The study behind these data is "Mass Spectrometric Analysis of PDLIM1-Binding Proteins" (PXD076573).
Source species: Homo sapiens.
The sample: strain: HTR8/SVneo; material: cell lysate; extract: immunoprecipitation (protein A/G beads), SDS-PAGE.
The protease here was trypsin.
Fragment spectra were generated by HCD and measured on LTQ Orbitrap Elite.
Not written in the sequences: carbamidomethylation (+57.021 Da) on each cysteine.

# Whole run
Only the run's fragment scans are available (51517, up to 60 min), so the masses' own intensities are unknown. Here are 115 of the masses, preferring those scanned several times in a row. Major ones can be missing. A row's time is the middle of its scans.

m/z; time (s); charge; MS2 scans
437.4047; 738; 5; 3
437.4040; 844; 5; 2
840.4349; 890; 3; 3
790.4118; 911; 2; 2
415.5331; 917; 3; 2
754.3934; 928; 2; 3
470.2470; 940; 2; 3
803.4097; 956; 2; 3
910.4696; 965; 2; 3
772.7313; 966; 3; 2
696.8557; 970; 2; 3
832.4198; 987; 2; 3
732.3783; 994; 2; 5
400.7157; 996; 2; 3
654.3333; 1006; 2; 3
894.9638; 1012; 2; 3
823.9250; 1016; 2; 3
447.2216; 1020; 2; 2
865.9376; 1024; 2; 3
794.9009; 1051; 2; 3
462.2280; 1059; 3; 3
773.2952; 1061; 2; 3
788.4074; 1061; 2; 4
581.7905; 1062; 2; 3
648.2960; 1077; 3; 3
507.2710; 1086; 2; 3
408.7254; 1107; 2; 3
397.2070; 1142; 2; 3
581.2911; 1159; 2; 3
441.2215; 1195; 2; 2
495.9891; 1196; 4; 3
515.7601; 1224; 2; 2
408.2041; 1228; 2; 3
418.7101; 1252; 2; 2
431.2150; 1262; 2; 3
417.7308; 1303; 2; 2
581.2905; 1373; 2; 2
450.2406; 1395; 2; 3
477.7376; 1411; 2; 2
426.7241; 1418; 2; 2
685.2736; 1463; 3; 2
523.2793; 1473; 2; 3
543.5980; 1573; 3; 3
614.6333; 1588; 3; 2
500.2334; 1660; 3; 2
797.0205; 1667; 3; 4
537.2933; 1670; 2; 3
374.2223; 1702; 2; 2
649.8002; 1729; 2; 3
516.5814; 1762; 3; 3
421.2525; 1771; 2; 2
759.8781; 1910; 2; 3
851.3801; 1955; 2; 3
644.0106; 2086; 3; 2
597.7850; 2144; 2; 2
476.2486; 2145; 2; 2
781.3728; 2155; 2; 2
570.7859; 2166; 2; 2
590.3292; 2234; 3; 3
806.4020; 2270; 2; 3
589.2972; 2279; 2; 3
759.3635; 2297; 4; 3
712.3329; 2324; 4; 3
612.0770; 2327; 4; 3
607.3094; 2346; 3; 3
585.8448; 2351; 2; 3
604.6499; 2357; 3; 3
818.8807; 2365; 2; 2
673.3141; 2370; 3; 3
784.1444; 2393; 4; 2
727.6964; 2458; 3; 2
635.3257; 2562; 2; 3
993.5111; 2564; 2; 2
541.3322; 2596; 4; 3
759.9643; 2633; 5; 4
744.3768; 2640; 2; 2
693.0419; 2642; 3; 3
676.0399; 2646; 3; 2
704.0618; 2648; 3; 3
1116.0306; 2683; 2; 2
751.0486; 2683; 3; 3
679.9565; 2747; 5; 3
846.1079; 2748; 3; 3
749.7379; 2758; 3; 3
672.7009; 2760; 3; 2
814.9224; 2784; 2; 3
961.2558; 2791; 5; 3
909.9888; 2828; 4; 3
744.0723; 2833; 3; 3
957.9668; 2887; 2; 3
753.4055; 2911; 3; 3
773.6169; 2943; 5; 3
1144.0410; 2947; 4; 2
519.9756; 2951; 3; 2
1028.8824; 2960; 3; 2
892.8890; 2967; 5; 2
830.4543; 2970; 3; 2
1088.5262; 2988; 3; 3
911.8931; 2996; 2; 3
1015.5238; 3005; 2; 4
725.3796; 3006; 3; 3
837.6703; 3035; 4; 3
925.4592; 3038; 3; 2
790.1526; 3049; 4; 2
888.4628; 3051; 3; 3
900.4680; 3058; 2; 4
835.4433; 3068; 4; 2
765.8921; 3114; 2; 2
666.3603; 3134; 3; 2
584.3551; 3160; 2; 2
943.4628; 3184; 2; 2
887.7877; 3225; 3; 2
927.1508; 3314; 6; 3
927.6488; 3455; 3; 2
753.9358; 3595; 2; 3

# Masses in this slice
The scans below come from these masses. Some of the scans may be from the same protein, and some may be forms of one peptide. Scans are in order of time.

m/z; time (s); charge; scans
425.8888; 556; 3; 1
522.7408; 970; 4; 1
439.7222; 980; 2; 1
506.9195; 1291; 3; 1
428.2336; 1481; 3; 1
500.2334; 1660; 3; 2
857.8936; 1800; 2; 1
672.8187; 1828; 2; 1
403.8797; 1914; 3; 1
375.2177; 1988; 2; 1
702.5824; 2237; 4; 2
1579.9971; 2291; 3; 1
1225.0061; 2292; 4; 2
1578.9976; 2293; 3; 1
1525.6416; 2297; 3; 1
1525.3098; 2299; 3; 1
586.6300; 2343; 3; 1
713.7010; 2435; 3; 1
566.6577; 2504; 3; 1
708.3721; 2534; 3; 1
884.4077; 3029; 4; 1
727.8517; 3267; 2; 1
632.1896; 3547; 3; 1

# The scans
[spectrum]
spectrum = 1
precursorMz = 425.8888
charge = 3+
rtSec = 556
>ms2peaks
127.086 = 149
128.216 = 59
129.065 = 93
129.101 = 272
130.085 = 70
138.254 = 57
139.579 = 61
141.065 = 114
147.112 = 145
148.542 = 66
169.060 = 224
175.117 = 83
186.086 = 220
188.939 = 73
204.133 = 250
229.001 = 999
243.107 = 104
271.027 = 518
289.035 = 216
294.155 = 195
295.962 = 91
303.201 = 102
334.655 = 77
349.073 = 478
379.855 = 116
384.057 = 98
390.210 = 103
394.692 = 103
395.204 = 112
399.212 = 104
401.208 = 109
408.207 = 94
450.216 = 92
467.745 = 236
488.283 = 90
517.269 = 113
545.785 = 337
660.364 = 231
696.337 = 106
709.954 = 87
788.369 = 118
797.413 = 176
Candidate: not identified

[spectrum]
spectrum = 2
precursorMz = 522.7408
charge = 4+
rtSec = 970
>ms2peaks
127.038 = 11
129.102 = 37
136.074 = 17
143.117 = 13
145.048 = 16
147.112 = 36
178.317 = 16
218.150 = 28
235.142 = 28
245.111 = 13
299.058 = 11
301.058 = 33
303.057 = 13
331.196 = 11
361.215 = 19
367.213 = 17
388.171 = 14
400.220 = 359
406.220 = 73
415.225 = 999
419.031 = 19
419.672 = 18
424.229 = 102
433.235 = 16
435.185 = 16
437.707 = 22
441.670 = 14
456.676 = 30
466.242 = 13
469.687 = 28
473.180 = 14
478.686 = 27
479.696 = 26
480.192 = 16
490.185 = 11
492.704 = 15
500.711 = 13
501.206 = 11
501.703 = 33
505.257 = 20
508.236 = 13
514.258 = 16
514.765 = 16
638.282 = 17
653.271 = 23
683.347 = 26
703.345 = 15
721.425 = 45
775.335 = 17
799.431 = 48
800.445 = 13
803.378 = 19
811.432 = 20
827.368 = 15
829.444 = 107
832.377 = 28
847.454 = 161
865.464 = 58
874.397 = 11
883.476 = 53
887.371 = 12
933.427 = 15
Candidate: unknown

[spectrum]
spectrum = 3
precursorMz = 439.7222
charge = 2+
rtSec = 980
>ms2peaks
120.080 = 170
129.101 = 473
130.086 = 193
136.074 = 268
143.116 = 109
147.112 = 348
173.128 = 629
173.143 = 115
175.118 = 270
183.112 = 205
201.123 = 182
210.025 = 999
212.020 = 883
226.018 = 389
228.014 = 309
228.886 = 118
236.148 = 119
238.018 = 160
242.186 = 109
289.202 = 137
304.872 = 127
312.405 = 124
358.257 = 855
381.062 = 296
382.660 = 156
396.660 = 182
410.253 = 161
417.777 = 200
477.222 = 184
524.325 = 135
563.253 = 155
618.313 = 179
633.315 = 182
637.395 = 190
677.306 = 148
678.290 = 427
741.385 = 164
Candidate: no confident match

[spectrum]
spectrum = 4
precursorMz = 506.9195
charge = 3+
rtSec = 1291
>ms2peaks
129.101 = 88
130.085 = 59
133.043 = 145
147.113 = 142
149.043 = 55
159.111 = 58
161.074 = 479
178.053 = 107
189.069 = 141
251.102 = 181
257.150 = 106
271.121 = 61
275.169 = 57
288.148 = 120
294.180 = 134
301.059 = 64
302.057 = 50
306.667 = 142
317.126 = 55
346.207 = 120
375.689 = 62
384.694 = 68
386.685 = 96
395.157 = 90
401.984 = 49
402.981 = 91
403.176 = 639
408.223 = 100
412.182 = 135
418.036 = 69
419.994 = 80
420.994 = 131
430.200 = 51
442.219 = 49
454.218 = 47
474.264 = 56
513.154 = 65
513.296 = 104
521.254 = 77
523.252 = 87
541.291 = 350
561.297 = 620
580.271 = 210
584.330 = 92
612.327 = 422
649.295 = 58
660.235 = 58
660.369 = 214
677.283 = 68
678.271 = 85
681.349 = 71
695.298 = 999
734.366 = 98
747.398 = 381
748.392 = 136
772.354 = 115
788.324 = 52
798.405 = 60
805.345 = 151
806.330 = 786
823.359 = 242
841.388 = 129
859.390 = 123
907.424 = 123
Candidate: MRPGVACSVSQAQK (99%)
Peak assignments: 129.101 -> y1-H2O; 130.085 -> y1-NH3; 133.043 -> imm. C(cam); 147.113 -> y1; 271.121 -> b2-NH3; 275.169 -> y2; 288.148 -> b2; 306.667 -> b6++; 346.207 -> y3; 386.685 -> b7++; 430.200 -> b8++; 442.219 -> b4; 454.218 -> y8++; 474.264 -> y4; 513.296 -> a5; 523.252 -> b10++; 541.291 -> b5; 561.297 -> y5; 584.330 -> a6; 612.327 -> b6; 660.369 -> y6; 747.398 -> y7; 772.354 -> b7; 841.388 -> b8-H2O; 859.390 -> b8; 907.424 -> y8

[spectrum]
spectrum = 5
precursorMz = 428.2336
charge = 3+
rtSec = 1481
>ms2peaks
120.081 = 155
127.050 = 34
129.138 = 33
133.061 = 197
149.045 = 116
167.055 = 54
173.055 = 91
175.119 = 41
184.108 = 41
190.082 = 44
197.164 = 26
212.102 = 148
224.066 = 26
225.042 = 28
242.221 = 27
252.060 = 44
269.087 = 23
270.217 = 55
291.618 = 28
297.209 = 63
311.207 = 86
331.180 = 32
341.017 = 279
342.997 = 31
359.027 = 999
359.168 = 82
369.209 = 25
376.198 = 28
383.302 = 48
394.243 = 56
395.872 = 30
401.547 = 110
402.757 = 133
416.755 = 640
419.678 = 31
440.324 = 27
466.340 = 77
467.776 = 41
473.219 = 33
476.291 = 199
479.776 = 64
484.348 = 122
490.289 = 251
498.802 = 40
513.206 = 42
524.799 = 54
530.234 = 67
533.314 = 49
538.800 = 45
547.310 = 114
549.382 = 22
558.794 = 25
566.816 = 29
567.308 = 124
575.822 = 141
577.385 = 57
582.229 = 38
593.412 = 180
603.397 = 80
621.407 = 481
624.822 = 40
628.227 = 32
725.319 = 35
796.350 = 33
Candidate: no confident match

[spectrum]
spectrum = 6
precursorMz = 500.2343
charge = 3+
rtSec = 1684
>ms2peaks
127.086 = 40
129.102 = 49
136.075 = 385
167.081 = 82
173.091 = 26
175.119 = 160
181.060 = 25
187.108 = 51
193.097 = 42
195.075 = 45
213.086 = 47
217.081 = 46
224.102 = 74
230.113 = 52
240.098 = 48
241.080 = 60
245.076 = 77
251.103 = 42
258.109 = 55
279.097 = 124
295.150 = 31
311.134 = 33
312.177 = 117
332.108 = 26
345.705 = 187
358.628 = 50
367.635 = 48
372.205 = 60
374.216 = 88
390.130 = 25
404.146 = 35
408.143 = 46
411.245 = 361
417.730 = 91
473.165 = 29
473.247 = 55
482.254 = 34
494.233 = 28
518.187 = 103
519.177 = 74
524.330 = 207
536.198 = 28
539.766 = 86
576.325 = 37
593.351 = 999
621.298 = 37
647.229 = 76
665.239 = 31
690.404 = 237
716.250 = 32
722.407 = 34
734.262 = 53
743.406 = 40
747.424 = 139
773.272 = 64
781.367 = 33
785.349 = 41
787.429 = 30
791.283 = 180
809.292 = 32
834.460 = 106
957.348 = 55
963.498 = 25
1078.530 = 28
Candidate: QEYDESGPS[Dehydrated]IVHR (90%)
Peak assignments: 136.075 -> imm. Y; 167.081 -> int(PS[Dehydrated]); 175.119 -> y1; 217.081 -> int(ES); 224.102 -> int(GPS[Dehydrated]); 230.113 -> a2; 240.098 -> b2-H2O; 241.080 -> b2-NH3; 245.076 -> int(DE); 251.103 -> int(YD-CO); 258.109 -> b2; 279.097 -> int(YD); 295.150 -> y2-NH3; 311.134 -> int(SGPS[Dehydrated]); 312.177 -> y2; 332.108 -> int(DES); 345.705 -> y6++; 374.216 -> y7++; 390.130 -> int(EYD-H2O); 404.146 -> b3-NH3; 408.143 -> int(EYD); 411.245 -> y3; 417.730 -> y8++; 473.247 -> y9-H2O++; 482.254 -> y9++; 494.233 -> p-H2O+++; 518.187 -> b4-H2O; 524.330 -> y4; 536.198 -> b4; 539.766 -> y10++; 576.325 -> y5-NH3; 593.351 -> y5; 621.298 -> y11++; 647.229 -> b5-H2O; 665.239 -> b5; 690.404 -> y6; 734.262 -> b6-H2O; 747.424 -> y7; 791.283 -> b7-H2O; 809.292 -> b7; 834.460 -> y8; 957.348 -> b9-H2O; 963.498 -> y9; 1078.530 -> y10

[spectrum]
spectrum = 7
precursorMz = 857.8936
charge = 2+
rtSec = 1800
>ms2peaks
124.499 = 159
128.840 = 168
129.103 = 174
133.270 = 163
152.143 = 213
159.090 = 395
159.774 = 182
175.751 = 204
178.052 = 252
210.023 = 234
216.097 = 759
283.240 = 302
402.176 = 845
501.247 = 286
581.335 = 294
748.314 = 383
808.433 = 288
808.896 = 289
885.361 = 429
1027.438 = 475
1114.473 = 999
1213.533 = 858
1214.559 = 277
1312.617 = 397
Candidate: GGTGEVHCEKVQCPR picked at isotope +1 (35%); alternatively something else (65%)
Peak assignments: 216.097 -> b3; 1213.533 -> y9; 1312.617 -> y10

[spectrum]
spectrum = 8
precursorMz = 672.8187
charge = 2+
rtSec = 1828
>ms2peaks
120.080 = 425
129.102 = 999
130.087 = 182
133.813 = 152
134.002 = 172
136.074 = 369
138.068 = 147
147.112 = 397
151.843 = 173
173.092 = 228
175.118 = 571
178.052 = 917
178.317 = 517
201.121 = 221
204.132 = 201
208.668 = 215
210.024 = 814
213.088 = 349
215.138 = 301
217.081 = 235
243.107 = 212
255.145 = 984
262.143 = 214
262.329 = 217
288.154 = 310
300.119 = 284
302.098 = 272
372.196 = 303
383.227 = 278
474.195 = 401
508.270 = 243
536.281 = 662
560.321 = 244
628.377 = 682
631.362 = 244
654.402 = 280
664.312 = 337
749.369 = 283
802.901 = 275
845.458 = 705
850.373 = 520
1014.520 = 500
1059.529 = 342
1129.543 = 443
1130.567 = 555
Candidate: no peptide assigned

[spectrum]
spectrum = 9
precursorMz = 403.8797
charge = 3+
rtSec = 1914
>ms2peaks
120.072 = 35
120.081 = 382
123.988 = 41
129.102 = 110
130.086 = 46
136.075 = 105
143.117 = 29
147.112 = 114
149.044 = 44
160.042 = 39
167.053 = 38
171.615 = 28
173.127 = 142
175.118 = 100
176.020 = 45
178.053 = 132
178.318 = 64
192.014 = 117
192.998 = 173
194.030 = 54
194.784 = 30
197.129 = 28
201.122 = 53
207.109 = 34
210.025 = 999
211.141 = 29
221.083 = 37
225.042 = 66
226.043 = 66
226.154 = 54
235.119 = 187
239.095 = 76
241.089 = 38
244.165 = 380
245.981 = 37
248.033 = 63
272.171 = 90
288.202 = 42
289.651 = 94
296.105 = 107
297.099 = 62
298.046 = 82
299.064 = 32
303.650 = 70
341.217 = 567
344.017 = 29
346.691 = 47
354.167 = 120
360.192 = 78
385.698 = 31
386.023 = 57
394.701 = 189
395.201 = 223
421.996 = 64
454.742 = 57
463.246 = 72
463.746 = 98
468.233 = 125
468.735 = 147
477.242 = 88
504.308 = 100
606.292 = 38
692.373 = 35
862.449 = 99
Candidate: unidentified

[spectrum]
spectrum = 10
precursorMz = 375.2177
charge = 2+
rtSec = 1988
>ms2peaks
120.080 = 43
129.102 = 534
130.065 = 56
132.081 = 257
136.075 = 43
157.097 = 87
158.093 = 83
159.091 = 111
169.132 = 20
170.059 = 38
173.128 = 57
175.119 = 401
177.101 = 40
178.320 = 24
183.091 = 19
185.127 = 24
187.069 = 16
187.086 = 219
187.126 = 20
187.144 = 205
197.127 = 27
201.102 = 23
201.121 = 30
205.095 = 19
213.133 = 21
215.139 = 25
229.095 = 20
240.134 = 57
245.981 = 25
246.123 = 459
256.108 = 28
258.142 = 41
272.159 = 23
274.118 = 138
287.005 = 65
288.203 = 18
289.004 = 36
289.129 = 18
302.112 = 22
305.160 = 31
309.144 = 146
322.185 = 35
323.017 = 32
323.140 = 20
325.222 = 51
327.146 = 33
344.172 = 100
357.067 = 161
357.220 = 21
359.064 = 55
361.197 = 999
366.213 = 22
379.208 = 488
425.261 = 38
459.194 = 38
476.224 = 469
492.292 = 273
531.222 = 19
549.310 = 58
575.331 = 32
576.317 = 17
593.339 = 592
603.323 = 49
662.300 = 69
Candidate: GVTLGFR (75%); alternatively something else (25%)
Peak assignments: 120.080 -> imm. F; 129.102 -> a2; 157.097 -> b2; 158.093 -> y1-NH3; 175.119 -> y1; 240.134 -> b3-H2O; 258.142 -> b3; 272.159 -> int(TLG); 305.160 -> y2-NH3; 322.185 -> y2; 361.197 -> y3-H2O; 366.213 -> p-H2O++; 379.208 -> y3; 492.292 -> y4; 575.331 -> y5-H2O; 576.317 -> y5-NH3; 593.339 -> y5

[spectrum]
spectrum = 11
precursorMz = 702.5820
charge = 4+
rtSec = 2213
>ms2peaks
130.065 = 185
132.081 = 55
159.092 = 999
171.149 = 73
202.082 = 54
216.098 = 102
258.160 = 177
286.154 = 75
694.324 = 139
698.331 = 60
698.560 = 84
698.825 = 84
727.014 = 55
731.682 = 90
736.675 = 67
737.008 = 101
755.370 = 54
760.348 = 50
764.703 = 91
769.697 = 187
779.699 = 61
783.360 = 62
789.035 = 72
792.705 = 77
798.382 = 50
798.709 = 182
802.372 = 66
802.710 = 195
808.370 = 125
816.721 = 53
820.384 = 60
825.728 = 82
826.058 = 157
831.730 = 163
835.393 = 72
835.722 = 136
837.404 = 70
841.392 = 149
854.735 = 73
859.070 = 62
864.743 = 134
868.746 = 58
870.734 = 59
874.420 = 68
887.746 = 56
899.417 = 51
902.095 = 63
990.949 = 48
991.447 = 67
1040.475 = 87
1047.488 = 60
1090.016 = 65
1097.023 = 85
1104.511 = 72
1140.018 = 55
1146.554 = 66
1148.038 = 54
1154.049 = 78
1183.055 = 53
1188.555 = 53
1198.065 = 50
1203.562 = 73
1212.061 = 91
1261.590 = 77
Candidate: no confident match

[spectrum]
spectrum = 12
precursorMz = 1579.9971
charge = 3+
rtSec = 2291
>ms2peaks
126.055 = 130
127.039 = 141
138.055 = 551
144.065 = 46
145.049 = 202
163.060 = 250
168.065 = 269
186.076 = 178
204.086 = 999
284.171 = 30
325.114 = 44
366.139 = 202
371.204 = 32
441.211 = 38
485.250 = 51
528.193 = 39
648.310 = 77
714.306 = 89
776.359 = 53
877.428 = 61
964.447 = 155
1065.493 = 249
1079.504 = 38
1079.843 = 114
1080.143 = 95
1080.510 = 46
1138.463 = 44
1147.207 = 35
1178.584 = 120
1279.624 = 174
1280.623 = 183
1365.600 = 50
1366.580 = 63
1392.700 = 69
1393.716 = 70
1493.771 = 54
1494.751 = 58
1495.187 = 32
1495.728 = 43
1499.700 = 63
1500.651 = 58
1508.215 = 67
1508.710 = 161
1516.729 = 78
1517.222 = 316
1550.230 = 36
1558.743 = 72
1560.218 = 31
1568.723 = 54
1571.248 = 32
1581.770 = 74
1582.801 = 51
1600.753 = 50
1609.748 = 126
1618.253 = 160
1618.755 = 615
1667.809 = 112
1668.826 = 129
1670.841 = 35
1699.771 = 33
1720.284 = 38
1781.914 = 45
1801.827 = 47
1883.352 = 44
Candidate: not identified

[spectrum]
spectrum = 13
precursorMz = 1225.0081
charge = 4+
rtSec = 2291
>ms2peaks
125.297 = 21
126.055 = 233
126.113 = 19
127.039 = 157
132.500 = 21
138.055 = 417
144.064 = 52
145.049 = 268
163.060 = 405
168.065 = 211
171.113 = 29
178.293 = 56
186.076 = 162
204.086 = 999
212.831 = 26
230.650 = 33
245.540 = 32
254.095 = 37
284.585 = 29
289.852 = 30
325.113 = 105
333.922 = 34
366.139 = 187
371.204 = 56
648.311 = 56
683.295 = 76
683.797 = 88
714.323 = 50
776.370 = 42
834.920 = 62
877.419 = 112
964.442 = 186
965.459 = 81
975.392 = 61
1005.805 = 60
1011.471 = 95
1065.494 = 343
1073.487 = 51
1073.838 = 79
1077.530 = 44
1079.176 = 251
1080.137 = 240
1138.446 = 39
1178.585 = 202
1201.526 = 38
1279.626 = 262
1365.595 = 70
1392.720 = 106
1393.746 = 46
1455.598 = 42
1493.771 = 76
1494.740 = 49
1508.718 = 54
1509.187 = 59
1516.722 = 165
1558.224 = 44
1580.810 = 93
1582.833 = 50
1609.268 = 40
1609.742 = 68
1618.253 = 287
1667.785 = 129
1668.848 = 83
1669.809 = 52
Candidate: TPQNSADCTYN[Glycan:HexNAc2Hex9]LSSTLTLTSTQYNSHK (90%)
Peak assignments: 138.055 -> oxonium HexNAc fragment; 144.064 -> oxonium HexNAc fragment; 168.065 -> oxonium HexNAc-2H2O; 171.113 -> a2; 186.076 -> oxonium HexNAc-H2O; 204.086 -> oxonium HexNAc; 366.139 -> oxonium HexHexNAc; 371.204 -> y3; 648.311 -> y5; 776.370 -> y6; 877.419 -> y7; 964.442 -> y8; 975.392 -> b9; 1011.471 -> Y0+++; 1065.494 -> y9; 1079.176 -> Y1+++; 1138.446 -> b10; 1178.585 -> y10; 1279.626 -> y11; 1365.595 -> b12; 1392.720 -> y12; 1493.771 -> y13; 1516.722 -> Y0++; 1580.810 -> y14; 1618.253 -> Y1++

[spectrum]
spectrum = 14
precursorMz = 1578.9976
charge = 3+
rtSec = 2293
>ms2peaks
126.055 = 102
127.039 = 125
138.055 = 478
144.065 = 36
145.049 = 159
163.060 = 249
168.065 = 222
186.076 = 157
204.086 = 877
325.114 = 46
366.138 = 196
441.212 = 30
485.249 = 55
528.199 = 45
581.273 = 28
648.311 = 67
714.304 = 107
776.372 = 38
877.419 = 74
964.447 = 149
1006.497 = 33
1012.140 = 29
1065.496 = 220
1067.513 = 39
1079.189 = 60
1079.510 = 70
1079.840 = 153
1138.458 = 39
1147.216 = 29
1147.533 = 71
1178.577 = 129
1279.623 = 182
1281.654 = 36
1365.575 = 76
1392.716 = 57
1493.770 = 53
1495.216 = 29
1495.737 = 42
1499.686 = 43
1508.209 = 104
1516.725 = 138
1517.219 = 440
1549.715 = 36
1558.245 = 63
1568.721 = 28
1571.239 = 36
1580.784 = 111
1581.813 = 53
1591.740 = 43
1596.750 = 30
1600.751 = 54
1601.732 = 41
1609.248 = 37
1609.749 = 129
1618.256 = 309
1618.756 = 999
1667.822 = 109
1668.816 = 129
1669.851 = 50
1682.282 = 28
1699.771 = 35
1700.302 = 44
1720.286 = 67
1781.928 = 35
Candidate: TPQNSADCTYN[Glycan:HexNAc2Hex8]LSSTLTLTSTQYNSHK (90%)
Peak assignments: 138.055 -> oxonium HexNAc fragment; 144.065 -> oxonium HexNAc fragment; 168.065 -> oxonium HexNAc-2H2O; 186.076 -> oxonium HexNAc-H2O; 204.086 -> oxonium HexNAc; 366.138 -> oxonium HexHexNAc; 441.212 -> b4; 485.249 -> y4; 528.199 -> oxonium Hex2HexNAc; 581.273 -> b6-H2O; 648.311 -> y5; 714.304 -> b7; 776.372 -> y6; 877.419 -> y7; 964.447 -> y8; 1065.496 -> y9; 1138.458 -> b10; 1178.577 -> y10; 1279.623 -> y11; 1365.575 -> b12; 1392.716 -> y12; 1493.770 -> y13; 1516.725 -> Y0++; 1517.219 -> Y0++ isotope; 1580.784 -> y14; 1618.256 -> Y1++; 1618.756 -> Y1++ isotope; 1667.822 -> y15; 1668.816 -> y15 isotope

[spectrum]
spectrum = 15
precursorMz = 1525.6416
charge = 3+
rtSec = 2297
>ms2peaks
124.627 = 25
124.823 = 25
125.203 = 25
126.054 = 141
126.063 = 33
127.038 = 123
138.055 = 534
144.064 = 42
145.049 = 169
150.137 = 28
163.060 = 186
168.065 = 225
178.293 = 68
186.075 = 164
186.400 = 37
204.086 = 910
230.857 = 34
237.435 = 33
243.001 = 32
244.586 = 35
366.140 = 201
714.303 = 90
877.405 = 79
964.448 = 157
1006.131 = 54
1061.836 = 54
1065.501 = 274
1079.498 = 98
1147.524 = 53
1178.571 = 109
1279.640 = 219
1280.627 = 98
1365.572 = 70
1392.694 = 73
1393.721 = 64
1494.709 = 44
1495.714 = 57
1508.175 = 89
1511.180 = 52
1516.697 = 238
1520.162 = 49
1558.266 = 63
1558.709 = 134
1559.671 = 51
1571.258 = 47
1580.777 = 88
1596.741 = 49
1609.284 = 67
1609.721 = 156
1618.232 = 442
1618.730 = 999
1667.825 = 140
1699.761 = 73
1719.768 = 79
Candidate: TPQNSADCTYN[Glycan:HexNAc2Hex7]LSSTLTLTSTQYNSHK picked at isotope +2 (90%)
Peak assignments: 138.055 -> oxonium HexNAc fragment; 144.064 -> oxonium HexNAc fragment; 168.065 -> oxonium HexNAc-2H2O; 186.075 -> oxonium HexNAc-H2O; 204.086 -> oxonium HexNAc; 366.140 -> oxonium HexHexNAc; 714.303 -> b7; 877.405 -> y7; 964.448 -> y8; 1065.501 -> y9; 1178.571 -> y10; 1279.640 -> y11; 1365.572 -> b12; 1392.694 -> y12; 1516.697 -> Y0++; 1580.777 -> y14; 1618.232 -> Y1++; 1618.730 -> Y1++ isotope; 1667.825 -> y15; 1719.768 -> Y2++

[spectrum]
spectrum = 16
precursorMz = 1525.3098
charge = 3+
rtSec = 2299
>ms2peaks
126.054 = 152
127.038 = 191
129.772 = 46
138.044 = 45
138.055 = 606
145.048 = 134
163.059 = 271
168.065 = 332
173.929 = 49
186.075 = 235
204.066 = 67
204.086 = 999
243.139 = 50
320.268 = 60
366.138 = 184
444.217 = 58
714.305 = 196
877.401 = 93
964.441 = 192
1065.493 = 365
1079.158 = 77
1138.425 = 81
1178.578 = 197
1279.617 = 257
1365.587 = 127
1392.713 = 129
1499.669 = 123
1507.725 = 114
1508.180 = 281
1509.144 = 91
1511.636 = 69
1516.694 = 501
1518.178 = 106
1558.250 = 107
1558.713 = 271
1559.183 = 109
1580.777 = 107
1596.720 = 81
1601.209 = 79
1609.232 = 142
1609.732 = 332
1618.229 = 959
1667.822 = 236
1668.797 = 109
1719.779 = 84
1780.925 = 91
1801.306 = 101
Candidate: TPQNSADCTYN[Glycan:HexNAc2Hex7]LSSTLTLTSTQYNSHK picked at isotope +1 (90%)
Peak assignments: 138.055 -> oxonium HexNAc fragment; 168.065 -> oxonium HexNAc-2H2O; 186.075 -> oxonium HexNAc-H2O; 204.086 -> oxonium HexNAc; 366.138 -> oxonium HexHexNAc; 714.305 -> b7; 877.401 -> y7; 964.441 -> y8; 1065.493 -> y9; 1079.158 -> Y1+++; 1138.425 -> b10; 1178.578 -> y10; 1279.617 -> y11; 1365.587 -> b12; 1392.713 -> y12; 1516.694 -> Y0++; 1580.777 -> y14; 1618.229 -> Y1++; 1667.822 -> y15; 1719.779 -> Y2++; 1780.925 -> y16

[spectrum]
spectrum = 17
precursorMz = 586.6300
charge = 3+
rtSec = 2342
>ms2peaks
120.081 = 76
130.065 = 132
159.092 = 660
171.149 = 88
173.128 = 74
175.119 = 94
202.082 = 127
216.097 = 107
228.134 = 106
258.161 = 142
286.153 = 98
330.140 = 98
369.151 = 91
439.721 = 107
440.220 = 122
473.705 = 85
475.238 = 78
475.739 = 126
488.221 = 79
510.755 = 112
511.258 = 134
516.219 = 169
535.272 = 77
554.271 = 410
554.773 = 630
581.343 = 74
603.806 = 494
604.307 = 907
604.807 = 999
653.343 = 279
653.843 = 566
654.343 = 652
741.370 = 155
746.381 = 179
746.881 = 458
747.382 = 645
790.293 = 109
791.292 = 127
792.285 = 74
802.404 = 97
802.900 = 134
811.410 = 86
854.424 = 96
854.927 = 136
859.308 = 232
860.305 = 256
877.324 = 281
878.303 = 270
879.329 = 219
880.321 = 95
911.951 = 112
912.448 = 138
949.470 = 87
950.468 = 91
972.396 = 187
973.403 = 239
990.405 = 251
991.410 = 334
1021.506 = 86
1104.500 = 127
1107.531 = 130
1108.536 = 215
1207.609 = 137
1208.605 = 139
Candidate: no reliable match

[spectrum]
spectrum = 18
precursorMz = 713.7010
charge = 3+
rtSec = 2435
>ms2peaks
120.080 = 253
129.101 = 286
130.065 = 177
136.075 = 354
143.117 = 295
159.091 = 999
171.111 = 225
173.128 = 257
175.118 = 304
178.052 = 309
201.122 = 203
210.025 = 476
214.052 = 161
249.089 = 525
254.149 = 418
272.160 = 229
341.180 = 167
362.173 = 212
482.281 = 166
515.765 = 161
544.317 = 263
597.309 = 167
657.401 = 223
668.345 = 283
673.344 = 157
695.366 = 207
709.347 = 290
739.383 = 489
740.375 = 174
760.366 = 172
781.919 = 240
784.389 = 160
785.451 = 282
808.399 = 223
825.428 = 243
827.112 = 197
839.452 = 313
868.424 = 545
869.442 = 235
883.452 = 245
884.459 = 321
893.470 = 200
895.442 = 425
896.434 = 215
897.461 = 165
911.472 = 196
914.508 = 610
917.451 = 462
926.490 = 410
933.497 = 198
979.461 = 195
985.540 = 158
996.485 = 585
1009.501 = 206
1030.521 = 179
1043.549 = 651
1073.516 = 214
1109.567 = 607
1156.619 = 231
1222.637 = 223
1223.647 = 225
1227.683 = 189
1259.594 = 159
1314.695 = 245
Candidate: TM[Oxidation]IQSPSGVILQEAADVHAR (99%)
Peak assignments: 175.118 -> y1; 249.089 -> b2; 341.180 -> int(PSGV); 362.173 -> b3; 482.281 -> y4; 597.309 -> y5; 668.345 -> y6; 739.383 -> y7; 781.919 -> y15++; 825.428 -> y16++; 868.424 -> y8; 979.461 -> y9-NH3; 996.485 -> y9; 1030.521 -> b10; 1109.567 -> y10; 1222.637 -> y11; 1223.647 -> y11 isotope

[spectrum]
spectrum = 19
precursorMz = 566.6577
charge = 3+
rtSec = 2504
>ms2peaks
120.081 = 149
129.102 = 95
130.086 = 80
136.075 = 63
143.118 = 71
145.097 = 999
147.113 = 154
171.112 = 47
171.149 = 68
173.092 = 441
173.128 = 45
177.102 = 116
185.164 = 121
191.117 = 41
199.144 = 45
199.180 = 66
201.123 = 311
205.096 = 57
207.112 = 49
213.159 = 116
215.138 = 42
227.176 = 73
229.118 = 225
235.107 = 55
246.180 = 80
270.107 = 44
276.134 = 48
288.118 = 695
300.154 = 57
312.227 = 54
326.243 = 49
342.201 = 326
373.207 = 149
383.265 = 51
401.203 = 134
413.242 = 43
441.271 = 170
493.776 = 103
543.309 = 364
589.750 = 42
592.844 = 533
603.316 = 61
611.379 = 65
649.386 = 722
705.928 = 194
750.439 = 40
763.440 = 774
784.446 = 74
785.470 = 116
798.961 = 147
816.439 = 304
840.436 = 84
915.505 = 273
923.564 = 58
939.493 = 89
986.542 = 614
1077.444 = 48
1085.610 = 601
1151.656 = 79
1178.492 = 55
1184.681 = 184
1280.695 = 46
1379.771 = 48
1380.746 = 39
Candidate: TPLKNIYRAYFLAK (35%); alternatively something else (65%)
Peak assignments: 120.081 -> imm. F; 129.102 -> y1-H2O; 130.086 -> y1-NH3; 136.075 -> imm. Y; 147.113 -> y1; 171.112 -> a2; 201.123 -> y2-NH3; 750.439 -> y12++; 798.961 -> y13++

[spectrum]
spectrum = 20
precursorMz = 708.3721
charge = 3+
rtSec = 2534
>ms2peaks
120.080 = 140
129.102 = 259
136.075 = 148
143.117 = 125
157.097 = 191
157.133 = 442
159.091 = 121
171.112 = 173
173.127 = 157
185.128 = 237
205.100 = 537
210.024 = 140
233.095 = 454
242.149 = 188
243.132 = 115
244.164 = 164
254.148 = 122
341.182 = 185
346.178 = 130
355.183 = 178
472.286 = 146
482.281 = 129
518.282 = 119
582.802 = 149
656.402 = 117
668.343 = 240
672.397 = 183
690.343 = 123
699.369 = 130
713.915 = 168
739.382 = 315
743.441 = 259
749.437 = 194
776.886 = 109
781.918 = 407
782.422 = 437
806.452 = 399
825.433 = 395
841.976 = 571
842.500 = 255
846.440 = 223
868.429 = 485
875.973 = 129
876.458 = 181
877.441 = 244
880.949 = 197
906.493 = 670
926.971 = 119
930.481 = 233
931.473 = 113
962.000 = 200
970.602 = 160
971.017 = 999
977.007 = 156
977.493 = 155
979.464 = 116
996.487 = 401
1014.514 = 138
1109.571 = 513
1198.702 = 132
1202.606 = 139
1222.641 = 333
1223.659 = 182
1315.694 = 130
Against scan 18, this peptide measures about 15.99 Da lighter. Recurring here: scan 18's y6, y7, y8, y9, y10, y11, y15++ and y16++. Shifted by that mass: that scan's b2 to 233.095, b3 to 346.178, b10 to 1014.514.
Candidate: TMIQSPSGVILQEAADVHAR (90%)
Peak assignments: 205.100 -> a2; 233.095 -> b2; 341.182 -> int(PSGV); 346.178 -> b3; 482.281 -> y4; 668.343 -> y6; 739.382 -> y7; 781.918 -> y15++; 782.422 -> y15++ isotope; 825.433 -> y16++; 868.429 -> y8; 880.949 -> y17-NH3++; 930.481 -> b18-H2O++; 979.464 -> y9-NH3; 996.487 -> y9; 1014.514 -> b10; 1109.571 -> y10; 1222.641 -> y11

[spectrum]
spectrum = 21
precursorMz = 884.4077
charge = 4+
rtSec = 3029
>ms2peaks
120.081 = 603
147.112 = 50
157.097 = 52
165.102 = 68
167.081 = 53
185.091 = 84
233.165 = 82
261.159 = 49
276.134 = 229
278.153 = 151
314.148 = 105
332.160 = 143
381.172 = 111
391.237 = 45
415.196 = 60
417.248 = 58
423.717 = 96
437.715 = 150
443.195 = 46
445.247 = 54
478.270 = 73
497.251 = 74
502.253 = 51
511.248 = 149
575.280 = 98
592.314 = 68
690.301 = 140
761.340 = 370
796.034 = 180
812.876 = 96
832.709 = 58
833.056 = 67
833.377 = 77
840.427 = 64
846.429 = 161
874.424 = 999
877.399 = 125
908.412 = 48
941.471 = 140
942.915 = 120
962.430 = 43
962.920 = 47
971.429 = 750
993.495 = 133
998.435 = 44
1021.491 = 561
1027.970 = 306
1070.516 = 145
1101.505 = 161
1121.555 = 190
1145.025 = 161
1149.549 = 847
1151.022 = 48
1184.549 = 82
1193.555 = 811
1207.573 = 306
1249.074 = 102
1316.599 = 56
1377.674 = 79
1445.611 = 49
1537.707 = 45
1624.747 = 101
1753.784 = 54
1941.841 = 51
Candidate: FRCPEALFQPSFLGMESCGIHETTFNSIMK (99%)
Peak assignments: 120.081 -> imm. F; 147.112 -> y1; 157.097 -> int(PS-CO); 167.081 -> int(PS-H2O); 185.091 -> int(PS); 233.165 -> int(LF-CO); 261.159 -> int(LF); 276.134 -> int(FQ); 278.153 -> y2; 314.148 -> int(PSF-H2O); 332.160 -> int(PSF); 381.172 -> b6++; 391.237 -> y3; 437.715 -> b7++; 445.247 -> int(PSFL); 478.270 -> y4; 511.248 -> b8++; 575.280 -> b9++; 592.314 -> y5; 690.301 -> b5; 761.340 -> b6; 796.034 -> y21+++; 812.876 -> y14++; 840.427 -> y7; 846.429 -> a7; 874.424 -> b7; 877.399 -> y15++; 941.471 -> y8; 942.915 -> y16++; 962.430 -> y17-H2O++; 962.920 -> y17-NH3++; 971.429 -> y17++; 993.495 -> a8; 1021.491 -> b8; 1027.970 -> y18++; 1070.516 -> y9; 1101.505 -> y19++; 1121.555 -> a9; 1145.025 -> y20++; 1149.549 -> b9; 1184.549 -> y21-H2O++; 1193.555 -> y21++; 1207.573 -> y10; 1249.074 -> y22-NH3++; 1316.599 -> b11-NH3; 1377.674 -> y12; 1537.707 -> y13; 1624.747 -> y14; 1753.784 -> y15; 1941.841 -> y17

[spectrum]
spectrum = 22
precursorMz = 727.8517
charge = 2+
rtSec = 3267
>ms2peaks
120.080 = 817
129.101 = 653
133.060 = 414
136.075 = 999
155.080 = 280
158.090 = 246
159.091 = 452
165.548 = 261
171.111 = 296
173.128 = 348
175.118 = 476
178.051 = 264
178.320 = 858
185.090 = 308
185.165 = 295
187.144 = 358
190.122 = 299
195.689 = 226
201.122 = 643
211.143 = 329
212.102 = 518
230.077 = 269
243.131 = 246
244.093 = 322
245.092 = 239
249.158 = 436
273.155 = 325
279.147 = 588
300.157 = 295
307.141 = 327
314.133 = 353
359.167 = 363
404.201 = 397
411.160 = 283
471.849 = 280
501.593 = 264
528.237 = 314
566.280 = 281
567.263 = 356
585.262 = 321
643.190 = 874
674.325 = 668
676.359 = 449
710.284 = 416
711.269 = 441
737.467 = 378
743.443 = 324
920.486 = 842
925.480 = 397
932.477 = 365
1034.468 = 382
Candidate: no confident match

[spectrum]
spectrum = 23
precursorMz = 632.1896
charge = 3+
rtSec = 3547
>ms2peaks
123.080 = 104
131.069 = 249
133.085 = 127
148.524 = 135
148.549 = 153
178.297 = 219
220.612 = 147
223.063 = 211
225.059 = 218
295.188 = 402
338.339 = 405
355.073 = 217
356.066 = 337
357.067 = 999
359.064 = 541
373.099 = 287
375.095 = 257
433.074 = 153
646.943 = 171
Candidate: unidentified

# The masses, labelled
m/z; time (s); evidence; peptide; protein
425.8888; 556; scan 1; not assigned; -
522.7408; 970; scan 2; not assigned; -
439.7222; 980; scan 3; not assigned; -
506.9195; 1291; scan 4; MRPGVACSVSQAQK; RPL9
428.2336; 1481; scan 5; not assigned; -
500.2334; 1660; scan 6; QEYDESGPS[Dehydrated]IVHR; ACTB (or a close relative)
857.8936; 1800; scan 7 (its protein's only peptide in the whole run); GGTGEVHCEKVQCPR picked at isotope +1 (only a guess); CHRD, if the peptide is right (rests on one peptide)
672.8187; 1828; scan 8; not assigned; -
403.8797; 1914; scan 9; not assigned; -
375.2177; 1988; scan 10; GVTLGFR (uncertain); RPL9, if the peptide is right
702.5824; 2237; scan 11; not assigned; -
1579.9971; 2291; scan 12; not assigned; -
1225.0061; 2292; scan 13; TPQNSADCTYN[Glycan:HexNAc2Hex9]LSSTLTLTSTQYNSHK; -
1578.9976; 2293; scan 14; TPQNSADCTYN[Glycan:HexNAc2Hex8]LSSTLTLTSTQYNSHK; -
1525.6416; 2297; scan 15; TPQNSADCTYN[Glycan:HexNAc2Hex7]LSSTLTLTSTQYNSHK picked at isotope +2; -
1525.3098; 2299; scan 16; TPQNSADCTYN[Glycan:HexNAc2Hex7]LSSTLTLTSTQYNSHK picked at isotope +1; -
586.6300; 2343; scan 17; not assigned; -
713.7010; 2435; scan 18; TM[Oxidation]IQSPSGVILQEAADVHAR; DSP
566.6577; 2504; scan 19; TPLKNIYRAYFLAK (only a guess); -
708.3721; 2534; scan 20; TMIQSPSGVILQEAADVHAR; DSP
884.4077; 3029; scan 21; FRCPEALFQPSFLGMESCGIHETTFNSIMK; ACTB (or a close relative)
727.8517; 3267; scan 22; not assigned; -
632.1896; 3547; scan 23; not assigned; -

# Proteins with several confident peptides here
- Scans 6 and 21: 2 peptides of Actin, cytoplasmic 1 (ACTB, P60709). These scans cover residues 255-284 and 360-372 of its 375 residues. Each could also come from a close relative.